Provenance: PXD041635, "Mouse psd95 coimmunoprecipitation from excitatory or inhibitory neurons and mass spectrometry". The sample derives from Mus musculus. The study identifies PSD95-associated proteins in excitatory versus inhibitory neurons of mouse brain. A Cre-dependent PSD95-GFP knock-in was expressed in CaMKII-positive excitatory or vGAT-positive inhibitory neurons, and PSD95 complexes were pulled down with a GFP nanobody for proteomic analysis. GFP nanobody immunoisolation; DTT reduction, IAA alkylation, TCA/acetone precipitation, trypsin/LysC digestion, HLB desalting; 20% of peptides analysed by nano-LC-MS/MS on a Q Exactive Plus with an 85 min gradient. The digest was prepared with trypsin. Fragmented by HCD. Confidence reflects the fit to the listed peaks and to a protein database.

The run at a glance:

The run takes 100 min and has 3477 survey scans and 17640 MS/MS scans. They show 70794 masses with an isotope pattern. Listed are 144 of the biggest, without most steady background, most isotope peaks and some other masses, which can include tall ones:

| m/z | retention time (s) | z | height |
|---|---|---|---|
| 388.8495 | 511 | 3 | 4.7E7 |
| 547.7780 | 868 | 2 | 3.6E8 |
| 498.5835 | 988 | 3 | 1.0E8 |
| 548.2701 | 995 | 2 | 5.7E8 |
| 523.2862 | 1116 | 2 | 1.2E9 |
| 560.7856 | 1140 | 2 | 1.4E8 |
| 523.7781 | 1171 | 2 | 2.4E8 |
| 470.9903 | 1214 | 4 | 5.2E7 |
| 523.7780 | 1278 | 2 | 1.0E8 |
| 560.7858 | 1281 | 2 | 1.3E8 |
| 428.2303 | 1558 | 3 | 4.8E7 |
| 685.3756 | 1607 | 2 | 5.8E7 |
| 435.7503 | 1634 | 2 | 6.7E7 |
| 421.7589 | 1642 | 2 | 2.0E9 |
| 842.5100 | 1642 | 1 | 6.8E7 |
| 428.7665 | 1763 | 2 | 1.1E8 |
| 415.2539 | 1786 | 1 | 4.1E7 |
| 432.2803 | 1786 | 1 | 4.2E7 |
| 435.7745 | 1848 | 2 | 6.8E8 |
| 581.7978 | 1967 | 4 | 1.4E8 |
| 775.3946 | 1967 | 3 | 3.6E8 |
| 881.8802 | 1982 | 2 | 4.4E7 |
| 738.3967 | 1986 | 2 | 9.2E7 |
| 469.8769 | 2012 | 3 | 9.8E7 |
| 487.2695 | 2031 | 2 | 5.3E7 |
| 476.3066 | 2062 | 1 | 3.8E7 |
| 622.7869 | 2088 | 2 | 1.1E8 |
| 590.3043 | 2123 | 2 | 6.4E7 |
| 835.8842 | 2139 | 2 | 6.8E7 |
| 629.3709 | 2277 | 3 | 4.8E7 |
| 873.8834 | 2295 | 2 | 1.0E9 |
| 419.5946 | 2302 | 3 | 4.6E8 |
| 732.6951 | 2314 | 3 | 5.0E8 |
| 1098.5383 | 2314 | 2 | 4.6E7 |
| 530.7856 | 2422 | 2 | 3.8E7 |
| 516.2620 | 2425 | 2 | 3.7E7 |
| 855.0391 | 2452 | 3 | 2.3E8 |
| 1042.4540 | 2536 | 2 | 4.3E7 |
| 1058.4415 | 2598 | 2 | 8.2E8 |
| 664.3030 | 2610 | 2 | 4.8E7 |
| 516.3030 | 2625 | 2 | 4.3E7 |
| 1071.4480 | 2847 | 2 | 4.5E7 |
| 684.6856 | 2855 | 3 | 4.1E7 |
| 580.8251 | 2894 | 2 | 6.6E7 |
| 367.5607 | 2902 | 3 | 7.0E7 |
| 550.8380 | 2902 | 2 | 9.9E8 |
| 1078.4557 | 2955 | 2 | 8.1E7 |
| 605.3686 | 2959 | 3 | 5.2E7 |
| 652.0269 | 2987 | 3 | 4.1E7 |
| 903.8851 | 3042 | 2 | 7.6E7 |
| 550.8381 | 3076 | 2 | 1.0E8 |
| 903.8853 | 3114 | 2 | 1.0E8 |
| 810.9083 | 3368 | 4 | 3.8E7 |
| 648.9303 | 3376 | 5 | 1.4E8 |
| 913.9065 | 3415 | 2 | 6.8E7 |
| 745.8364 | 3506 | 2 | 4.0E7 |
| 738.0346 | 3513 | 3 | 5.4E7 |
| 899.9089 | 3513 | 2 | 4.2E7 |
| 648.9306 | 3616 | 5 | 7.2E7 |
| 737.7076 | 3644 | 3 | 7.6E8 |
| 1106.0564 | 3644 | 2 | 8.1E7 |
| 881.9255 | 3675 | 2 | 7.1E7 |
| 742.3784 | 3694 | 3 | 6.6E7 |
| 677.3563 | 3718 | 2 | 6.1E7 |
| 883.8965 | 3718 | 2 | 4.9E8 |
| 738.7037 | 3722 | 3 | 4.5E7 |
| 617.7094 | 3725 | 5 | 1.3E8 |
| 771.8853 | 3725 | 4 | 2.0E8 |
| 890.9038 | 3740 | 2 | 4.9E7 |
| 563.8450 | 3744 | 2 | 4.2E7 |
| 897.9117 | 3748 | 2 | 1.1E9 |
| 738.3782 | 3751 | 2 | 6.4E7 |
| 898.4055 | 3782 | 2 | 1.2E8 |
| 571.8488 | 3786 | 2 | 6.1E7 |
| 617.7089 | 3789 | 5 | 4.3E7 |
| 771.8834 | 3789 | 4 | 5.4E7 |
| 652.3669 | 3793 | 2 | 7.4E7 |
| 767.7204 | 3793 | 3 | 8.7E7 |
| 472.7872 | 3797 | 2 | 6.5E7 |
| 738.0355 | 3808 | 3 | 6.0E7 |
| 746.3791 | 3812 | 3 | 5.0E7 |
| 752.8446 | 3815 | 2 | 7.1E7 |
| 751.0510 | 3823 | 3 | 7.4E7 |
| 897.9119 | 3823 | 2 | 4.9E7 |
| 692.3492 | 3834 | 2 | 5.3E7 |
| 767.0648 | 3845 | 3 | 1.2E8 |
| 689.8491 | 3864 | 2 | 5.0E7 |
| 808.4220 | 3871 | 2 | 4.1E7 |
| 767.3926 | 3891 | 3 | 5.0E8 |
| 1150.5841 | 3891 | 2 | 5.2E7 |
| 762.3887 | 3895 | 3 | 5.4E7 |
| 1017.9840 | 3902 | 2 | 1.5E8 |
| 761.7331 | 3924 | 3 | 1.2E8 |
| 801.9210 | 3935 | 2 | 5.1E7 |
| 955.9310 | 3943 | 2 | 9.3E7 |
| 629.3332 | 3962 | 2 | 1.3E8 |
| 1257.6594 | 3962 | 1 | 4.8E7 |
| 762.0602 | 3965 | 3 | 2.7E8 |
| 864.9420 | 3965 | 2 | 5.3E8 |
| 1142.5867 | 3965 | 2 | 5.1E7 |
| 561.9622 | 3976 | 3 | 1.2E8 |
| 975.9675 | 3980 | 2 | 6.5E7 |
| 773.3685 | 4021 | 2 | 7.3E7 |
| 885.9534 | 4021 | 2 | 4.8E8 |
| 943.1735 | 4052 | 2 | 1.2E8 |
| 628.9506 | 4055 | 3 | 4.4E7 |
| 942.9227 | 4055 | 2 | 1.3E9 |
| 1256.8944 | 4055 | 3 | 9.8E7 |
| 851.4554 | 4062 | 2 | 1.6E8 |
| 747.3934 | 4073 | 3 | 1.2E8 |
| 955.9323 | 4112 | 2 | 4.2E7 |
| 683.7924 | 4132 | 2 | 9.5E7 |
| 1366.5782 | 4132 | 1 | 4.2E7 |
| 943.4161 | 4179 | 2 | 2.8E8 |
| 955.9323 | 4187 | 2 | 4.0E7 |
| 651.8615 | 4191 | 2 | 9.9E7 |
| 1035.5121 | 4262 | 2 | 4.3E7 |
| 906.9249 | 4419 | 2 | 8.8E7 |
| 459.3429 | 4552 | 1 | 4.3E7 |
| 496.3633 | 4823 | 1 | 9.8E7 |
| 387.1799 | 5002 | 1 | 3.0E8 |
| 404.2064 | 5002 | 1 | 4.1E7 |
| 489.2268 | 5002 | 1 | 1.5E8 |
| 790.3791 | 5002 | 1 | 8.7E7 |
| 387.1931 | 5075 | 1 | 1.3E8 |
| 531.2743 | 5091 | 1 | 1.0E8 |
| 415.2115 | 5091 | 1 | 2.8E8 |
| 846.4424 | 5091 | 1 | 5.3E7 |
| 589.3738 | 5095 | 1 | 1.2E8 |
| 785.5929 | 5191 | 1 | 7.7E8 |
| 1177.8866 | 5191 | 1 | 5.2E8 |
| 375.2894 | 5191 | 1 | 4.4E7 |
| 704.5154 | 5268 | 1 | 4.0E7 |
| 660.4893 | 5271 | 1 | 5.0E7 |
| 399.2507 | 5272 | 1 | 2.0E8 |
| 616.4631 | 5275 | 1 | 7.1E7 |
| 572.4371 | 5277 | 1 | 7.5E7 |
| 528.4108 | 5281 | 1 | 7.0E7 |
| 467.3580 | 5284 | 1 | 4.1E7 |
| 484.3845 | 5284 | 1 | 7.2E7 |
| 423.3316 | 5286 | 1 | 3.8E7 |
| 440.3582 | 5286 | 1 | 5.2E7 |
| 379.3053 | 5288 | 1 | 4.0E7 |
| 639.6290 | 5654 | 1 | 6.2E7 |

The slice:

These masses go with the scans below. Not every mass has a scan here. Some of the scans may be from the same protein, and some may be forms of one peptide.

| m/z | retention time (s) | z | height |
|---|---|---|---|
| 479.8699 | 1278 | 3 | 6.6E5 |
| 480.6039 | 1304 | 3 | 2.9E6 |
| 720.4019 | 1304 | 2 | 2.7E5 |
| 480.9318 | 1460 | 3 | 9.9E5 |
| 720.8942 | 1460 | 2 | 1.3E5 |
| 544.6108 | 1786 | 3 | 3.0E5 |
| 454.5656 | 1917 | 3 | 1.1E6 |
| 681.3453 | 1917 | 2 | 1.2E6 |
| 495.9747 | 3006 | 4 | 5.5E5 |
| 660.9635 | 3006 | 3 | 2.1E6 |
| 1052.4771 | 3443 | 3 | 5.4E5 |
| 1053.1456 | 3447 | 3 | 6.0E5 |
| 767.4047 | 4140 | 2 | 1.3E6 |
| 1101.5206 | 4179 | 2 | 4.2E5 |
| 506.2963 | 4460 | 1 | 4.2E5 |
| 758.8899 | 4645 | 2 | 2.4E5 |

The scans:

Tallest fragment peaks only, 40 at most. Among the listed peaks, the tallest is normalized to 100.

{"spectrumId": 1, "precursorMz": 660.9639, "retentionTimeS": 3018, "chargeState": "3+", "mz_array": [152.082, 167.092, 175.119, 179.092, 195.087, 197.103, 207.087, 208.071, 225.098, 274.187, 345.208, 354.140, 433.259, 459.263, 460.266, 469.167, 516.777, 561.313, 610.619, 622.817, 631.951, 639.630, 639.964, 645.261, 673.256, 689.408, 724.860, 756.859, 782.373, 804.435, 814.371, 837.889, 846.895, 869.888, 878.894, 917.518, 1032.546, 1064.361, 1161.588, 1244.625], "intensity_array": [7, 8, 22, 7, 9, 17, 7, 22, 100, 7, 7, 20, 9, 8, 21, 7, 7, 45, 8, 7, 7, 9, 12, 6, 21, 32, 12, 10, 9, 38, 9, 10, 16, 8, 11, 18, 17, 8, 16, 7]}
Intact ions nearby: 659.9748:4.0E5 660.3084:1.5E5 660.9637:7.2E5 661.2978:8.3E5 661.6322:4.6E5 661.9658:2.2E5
Possible sequences:
1. SHEN(deam)GFM(ox)EDLDKTWVR [0.99]
Ions assigned:
mz,ion
175.119,y1
197.103,a2
207.087,b2-18
225.098,b2
274.187,y2
345.208,y5^2+
354.140,b3
459.263,y7^2+
460.266,y3
469.167,b4
516.777,y8^2+
561.313,y4
631.951,y15^3+
639.630,precursor-64^3+
639.964,precursor-64^3+ 13C
645.261,a6
673.256,b6
689.408,y5
724.860,y12-64^2+
756.859,y12^2+
782.373,y13-64^2+
804.435,y6
814.371,y13^2+
846.895,y14-64^2+
869.888,y14-18^2+
878.894,y14^2+
917.518,y7
1032.546,y8
1064.361,b9
1161.588,y9
1244.625,y10-64

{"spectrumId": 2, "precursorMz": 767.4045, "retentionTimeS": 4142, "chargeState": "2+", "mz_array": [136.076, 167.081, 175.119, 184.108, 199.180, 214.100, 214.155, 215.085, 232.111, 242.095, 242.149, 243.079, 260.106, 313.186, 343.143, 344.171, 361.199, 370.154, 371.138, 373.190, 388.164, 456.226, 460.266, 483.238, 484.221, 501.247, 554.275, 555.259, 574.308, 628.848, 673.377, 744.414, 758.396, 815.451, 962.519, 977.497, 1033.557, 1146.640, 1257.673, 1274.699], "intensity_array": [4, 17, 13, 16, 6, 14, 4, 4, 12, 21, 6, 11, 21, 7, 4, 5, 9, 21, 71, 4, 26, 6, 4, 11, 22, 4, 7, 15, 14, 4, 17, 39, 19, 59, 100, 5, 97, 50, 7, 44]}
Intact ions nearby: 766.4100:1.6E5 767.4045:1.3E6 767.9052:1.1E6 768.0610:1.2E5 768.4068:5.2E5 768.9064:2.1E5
Possible sequences:
1. QMQLAFAAVNVWR [0.99]
Ions assigned:
mz,ion
175.119,y1
214.155,int(QL-28)
232.111,a2
242.095,b2-18
242.149,int(QL)
243.079,b2-17
260.106,b2
313.186,int(QLA)
344.171,y2-17
361.199,y2
370.154,b3-18
371.138,b3-17
373.190,int(MQL)
388.164,b3
460.266,y3
483.238,b4-18
484.221,b4-17
501.247,b4
554.275,b5-18
555.259,b5-17
574.308,y4
673.377,y5
744.414,y6
758.396,precursor-18^2+
815.451,y7
962.519,y8
1033.557,y9
1146.640,y10
1257.673,y11-17
1274.699,y11

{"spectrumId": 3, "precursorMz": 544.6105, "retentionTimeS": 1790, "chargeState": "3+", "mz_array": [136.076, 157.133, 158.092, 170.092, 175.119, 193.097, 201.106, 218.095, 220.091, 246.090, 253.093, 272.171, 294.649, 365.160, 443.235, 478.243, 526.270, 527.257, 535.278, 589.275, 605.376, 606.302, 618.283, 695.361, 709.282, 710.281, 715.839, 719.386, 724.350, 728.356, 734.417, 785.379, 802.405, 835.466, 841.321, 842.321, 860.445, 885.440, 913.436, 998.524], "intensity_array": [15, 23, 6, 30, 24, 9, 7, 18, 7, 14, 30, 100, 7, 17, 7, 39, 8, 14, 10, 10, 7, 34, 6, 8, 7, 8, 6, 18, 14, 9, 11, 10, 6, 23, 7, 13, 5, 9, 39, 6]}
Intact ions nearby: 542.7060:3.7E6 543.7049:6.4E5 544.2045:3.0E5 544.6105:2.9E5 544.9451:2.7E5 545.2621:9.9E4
Possible sequences:
1. AIEREEGQLQLCSR [0.99]
Ions assigned:
mz,ion
157.133,a2
158.092,y1-17
175.119,y1
294.649,y5-18^2+
365.160,y3
478.243,y4
589.275,y5-17
606.302,y5
715.839,y12-17^2+
719.386,y6
724.350,y12^2+
728.356,b6
785.379,b7
885.440,a8
913.436,b8

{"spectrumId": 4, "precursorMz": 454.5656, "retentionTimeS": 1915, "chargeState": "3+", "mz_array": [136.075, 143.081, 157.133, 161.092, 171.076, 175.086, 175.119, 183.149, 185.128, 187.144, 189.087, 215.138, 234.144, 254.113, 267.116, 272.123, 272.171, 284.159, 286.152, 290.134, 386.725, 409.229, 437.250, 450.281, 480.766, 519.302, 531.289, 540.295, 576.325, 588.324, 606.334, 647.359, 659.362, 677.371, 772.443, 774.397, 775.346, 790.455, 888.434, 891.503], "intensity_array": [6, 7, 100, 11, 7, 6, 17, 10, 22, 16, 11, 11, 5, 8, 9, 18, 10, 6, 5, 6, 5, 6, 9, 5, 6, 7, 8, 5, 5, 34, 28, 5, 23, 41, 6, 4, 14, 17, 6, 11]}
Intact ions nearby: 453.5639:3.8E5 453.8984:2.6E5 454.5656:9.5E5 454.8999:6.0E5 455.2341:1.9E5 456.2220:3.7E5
Possible sequences:
1. AITSTLASS(ph)FKR [0.90]
2. AITSTLAS(ph)SFKR [0.10]
The peaks do not settle the modification site.
Ions assigned for the leading candidate:
mz,ion
157.133,a2
161.092,int(TS-28)
171.076,int(TS-18)
175.119,y1
185.128,b2
187.144,int(IT-28)
189.087,int(TS)
215.138,int(IT)
272.123,int(TST-18)
290.134,int(TST)
450.281,y3
519.302,y4-98
540.295,y10-98^2+
606.334,y5-98
677.371,y6-98
775.346,y6
790.455,y7-98
888.434,y7
891.503,y8-98

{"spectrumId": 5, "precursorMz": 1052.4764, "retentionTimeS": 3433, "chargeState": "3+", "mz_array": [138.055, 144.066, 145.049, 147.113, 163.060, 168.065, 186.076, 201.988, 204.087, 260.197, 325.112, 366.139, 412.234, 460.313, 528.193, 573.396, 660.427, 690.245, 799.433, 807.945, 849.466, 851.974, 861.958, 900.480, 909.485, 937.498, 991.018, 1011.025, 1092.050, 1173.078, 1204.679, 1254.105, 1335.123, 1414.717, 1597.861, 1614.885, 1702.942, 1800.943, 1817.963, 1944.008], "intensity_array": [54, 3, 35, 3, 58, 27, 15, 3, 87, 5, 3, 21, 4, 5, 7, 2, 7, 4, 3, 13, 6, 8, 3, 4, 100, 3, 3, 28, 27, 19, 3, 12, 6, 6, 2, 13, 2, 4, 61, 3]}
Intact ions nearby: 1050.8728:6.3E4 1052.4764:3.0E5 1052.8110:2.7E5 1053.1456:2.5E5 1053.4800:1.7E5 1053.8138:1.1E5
Possible sequences:
1. DSPWKQN(HexNAc2Hex7)VSLSILK [0.90]
Ions assigned:
mz,ion
138.055,ox HexNAc fragment
144.066,ox HexNAc fragment
147.113,y1
168.065,ox HexNAc-2H2O
186.076,ox HexNAc-H2O
204.087,ox HexNAc
260.197,y2
366.139,ox HexHexNAc
412.234,int(PWK)
460.313,y4
528.193,ox Hex2HexNAc
573.396,y5
660.427,y6
807.945,Y0^2+
909.485,Y1^2+
1011.025,Y2^2+
1092.050,Y3^2+
1173.078,Y4^2+
1254.105,Y5^2+
1614.885,Y0
1817.963,Y1

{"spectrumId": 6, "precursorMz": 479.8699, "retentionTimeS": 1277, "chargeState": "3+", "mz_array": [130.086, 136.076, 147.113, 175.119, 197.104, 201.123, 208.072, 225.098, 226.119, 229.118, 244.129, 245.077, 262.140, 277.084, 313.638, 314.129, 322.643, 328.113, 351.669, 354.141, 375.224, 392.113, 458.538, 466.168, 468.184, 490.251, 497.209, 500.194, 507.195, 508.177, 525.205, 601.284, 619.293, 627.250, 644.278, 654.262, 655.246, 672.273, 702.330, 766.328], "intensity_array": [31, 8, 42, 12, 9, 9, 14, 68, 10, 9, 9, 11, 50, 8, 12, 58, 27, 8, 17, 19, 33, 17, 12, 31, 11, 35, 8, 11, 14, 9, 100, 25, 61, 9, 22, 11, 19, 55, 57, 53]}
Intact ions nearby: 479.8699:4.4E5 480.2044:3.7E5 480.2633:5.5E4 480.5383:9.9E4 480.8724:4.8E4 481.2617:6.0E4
Possible sequences:
1. SHENGFM(ox)EDLDK [0.99]
Ions assigned:
mz,ion
130.086,y1-17
147.113,y1
197.104,a2
201.123,int(DL-28)
225.098,b2
229.118,int(DL)
244.129,y2-18
245.077,int(ED)
262.140,y2
277.084,int(M(ox)E)
354.141,b3
375.224,y3
392.113,int(M(ox)ED)
458.538,precursor-64^3+
466.168,b8-17^2+
468.184,b4
490.251,y4
497.209,a5
507.195,b5-18
508.177,b5-17
525.205,b5
601.284,y5-18
619.293,y5
644.278,a6
654.262,b6-18
655.246,b6-17
672.273,b6
702.330,y6-64
766.328,y6

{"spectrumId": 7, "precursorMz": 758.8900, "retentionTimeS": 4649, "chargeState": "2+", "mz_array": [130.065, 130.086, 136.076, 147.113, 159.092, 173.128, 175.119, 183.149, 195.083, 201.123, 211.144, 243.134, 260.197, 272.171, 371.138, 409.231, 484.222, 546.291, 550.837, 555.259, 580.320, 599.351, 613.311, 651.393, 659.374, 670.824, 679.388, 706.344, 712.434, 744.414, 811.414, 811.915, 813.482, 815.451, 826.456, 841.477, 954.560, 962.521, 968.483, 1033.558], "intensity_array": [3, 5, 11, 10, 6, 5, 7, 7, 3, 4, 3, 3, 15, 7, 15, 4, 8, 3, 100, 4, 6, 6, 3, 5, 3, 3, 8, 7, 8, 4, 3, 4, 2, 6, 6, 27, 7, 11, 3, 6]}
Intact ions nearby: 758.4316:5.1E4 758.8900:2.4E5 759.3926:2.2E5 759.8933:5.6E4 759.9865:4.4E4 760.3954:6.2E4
Compared with scan 2, this peptide measures about 17.03 Da lighter. The peaks in common include scan 2's y1, y6, y7, y8 and y9. Shifted by that mass: scan 2's b3 to 371.138, b4 to 484.222.
Possible sequences:
1. (pyro)-QMQLAFAAVNVWR [0.99]
Ions assigned:
mz,ion
159.092,Imm-W
175.119,y1
371.138,b3
484.222,b4
555.259,b5
744.414,y6
815.451,y7
962.521,y8
1033.558,y9

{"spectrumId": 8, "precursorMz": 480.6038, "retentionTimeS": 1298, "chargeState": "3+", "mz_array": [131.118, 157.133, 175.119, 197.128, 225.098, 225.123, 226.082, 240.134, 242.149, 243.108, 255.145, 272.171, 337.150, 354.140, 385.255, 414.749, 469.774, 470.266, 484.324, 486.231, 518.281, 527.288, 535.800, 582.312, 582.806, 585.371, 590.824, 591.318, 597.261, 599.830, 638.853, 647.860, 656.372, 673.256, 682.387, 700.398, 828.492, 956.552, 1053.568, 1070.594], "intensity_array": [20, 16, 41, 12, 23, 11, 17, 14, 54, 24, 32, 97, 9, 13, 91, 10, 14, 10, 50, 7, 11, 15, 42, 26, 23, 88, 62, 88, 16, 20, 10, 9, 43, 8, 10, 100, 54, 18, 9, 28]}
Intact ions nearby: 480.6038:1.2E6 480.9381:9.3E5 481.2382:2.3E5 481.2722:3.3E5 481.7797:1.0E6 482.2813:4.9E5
Possible sequences:
1. GALQNQKDTVLPR [0.99]
Ions assigned:
mz,ion
175.119,y1
242.149,b3
243.108,int(QN)
255.145,y2-17
272.171,y2
385.255,y3
414.749,y7^2+
469.774,y8-18^2+
470.266,y8-17^2+
484.324,y4
486.231,int(NQKD)
527.288,y9-17^2+
535.800,y9^2+
585.371,y5
590.824,y10-18^2+
591.318,y10-17^2+
599.830,y10^2+
647.860,y11-17^2+
656.372,y11^2+
682.387,y6-18
700.398,y6
828.492,y7
956.552,y8
1053.568,y9-17
1070.594,y9

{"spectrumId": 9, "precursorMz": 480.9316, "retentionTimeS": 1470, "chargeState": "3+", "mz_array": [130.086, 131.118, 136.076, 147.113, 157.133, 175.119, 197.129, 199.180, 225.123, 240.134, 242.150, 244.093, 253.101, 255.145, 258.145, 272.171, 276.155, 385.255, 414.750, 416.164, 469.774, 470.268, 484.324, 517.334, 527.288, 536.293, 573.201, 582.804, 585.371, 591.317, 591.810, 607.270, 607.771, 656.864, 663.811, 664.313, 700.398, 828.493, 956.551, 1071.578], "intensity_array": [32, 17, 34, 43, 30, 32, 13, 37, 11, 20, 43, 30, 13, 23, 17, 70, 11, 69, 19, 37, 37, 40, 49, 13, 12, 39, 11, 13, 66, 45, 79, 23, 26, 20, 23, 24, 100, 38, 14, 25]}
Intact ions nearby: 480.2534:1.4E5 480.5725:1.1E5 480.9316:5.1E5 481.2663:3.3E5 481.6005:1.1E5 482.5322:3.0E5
Against scan 8, this peptide measures about 0.98 Da heavier. Recurring here: that scan's y2, y3, y4, y5, y6, y7, y7^2+ and y8. Moved by the same mass, divided by the ion's charge: scan 8's y9 to 1071.578, y9^2+ to 536.293, y11^2+ to 656.864.
Possible sequences:
1. GALQN(deam)QKDTVLPR [0.95]
2. GALQNQ(deam)KDTVLPR [0.05]
The peaks do not settle the modification site.
Ions assigned for the leading candidate:
mz,ion
175.119,y1
242.150,b3
244.093,int(QN(deam))
255.145,y2-17
272.171,y2
385.255,y3
414.750,y7^2+
469.774,y8-18^2+
470.268,y8-17^2+
484.324,y4
527.288,y9-18^2+
536.293,y9^2+
585.371,y5
591.317,y10-18^2+
591.810,y10-17^2+
656.864,y11^2+
700.398,y6
828.493,y7
956.551,y8
1071.578,y9

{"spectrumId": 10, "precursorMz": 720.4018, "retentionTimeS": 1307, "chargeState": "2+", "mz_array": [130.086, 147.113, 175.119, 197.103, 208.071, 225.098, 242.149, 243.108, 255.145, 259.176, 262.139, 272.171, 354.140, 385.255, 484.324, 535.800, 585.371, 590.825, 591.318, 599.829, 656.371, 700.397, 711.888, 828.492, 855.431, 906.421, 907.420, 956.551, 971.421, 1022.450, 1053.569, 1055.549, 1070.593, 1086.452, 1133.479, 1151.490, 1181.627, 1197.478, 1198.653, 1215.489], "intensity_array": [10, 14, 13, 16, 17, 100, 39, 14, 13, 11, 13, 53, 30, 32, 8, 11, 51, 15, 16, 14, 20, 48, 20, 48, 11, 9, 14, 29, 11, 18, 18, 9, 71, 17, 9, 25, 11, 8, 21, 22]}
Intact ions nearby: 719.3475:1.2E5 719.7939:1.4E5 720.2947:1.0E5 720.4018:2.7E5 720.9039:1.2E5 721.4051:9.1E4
The same neutral mass as scan 8, at another charge and at about the same time. The peaks in common include that scan's y5, y6, y7, y8, y9, y9^2+, y10^2+ and y11^2+.
Possible sequences:
1. GALQNQKDTVLPR [0.99]
Ions assigned:
mz,ion
175.119,y1
242.149,b3
243.108,int(QN)
255.145,y2-17
272.171,y2
385.255,y3
484.324,y4
535.800,y9^2+
585.371,y5
590.825,y10-18^2+
591.318,y10-17^2+
599.829,y10^2+
656.371,y11^2+
700.397,y6
711.888,precursor-17^2+
828.492,y7
855.431,b8
956.551,y8
1053.569,y9-17
1055.549,b10
1070.593,y9
1181.627,y10-17
1198.653,y10

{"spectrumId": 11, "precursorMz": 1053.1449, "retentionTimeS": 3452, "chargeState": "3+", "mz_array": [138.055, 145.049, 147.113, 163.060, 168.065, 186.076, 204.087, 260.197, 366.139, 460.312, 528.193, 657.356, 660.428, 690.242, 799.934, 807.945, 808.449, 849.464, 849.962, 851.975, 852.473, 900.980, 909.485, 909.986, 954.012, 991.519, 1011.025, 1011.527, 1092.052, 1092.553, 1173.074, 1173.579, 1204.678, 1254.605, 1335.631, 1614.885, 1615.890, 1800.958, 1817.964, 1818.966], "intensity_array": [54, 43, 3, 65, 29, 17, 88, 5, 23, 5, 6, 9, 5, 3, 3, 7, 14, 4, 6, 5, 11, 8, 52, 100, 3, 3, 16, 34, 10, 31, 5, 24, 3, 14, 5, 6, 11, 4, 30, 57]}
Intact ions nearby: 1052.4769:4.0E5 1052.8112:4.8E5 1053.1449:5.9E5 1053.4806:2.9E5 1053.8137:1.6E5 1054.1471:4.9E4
Possible sequences:
1. DSPWKQN(HexNAc2Hex7)VSLSILK as its M+2 isotope [0.90]
Ions assigned:
mz,ion
138.055,ox HexNAc fragment
147.113,y1
168.065,ox HexNAc-2H2O
186.076,ox HexNAc-H2O
204.087,ox HexNAc
260.197,y2
366.139,ox HexHexNAc
460.312,y4
528.193,ox Hex2HexNAc
660.428,y6
807.945,Y0^2+
808.449,Y0^2+ 13C
909.485,Y1^2+
909.986,Y1^2+ 13C
1011.025,Y2^2+
1011.527,Y2^2+ 13C
1092.052,Y3^2+
1092.553,Y3^2+ 13C
1173.074,Y4^2+
1173.579,Y4^2+ 13C
1614.885,Y0
1615.890,Y0 13C
1817.964,Y1
1818.966,Y1 13C

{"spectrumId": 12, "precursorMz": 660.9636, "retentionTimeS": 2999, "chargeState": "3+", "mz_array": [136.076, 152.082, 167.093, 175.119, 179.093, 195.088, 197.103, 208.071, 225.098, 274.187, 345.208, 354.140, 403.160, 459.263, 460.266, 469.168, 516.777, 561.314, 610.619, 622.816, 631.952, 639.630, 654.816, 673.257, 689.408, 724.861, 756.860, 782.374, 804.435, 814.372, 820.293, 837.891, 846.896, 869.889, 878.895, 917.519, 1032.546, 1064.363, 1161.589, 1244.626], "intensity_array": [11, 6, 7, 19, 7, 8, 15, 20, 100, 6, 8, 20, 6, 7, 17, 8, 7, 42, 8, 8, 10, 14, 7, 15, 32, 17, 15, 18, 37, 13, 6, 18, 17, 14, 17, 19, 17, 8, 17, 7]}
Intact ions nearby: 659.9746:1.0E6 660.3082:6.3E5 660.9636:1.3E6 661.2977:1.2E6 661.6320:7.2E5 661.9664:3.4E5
Same precursor as scan 1 and at about the same time. Shared peaks include scan 1's y7^2+, y8, y8^2+, y9, y12^2+, y13^2+, y14^2+ and y15^3+.
Possible sequences:
1. SHEN(deam)GFM(ox)EDLDKTWVR [0.99]
Ions assigned:
mz,ion
175.119,y1
197.103,a2
225.098,b2
274.187,y2
345.208,y5^2+
354.140,b3
459.263,y7^2+
460.266,y3
469.168,b4
516.777,y8^2+
561.314,y4
622.816,y10-64^2+
631.952,y15^3+
639.630,precursor-64^3+
654.816,y10^2+
673.257,b6
689.408,y5
724.861,y12-64^2+
756.860,y12^2+
782.374,y13-64^2+
804.435,y6
814.372,y13^2+
820.293,b7
846.896,y14-64^2+
869.889,y14-18^2+
878.895,y14^2+
917.519,y7
1032.546,y8
1064.363,b9
1161.589,y9
1244.626,y10-64

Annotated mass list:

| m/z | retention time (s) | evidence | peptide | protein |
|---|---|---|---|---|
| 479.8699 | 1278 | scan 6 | SHENGFM(ox)EDLDK | Grin1 |
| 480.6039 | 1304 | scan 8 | GALQNQKDTVLPR | Grin1 |
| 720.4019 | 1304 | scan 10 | GALQNQKDTVLPR | Grin1 |
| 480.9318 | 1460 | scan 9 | GALQN(deam)QKDTVLPR (site uncertain) | Grin1 |
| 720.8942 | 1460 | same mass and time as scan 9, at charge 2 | GALQN(deam)QKDTVLPR (site uncertain) | Grin1 |
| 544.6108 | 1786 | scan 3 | AIEREEGQLQLCSR | Grin1 |
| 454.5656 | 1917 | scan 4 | AITSTLASS(ph)FKR (site uncertain) | Grin1 |
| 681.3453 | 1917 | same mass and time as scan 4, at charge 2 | AITSTLASS(ph)FKR (site uncertain) | Grin1 |
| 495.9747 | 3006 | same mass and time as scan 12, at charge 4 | SHEN(deam)GFM(ox)EDLDKTWVR | Grin1 |
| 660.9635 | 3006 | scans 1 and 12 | SHEN(deam)GFM(ox)EDLDKTWVR | Grin1 |
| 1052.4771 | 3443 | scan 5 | DSPWKQN(HexNAc2Hex7)VSLSILK | Grin1 |
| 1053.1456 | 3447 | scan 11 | DSPWKQN(HexNAc2Hex7)VSLSILK as its M+2 isotope | Grin1 |
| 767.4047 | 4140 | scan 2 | QMQLAFAAVNVWR | Grin1 |
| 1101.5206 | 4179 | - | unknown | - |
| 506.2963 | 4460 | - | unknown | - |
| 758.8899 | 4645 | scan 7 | (pyro)-QMQLAFAAVNVWR | Grin1 |

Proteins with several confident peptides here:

- Scans 1, 2, 3, 4, 5, 6, 7, 8, 9, 10, 11 and 12: 7 peptides of Glutamate receptor ionotropic, NMDA 1 (Grin1, P35438). These scans cover residues 765-794, 847-859, 882-893, 907-919 and 921-934 of its 938 residues.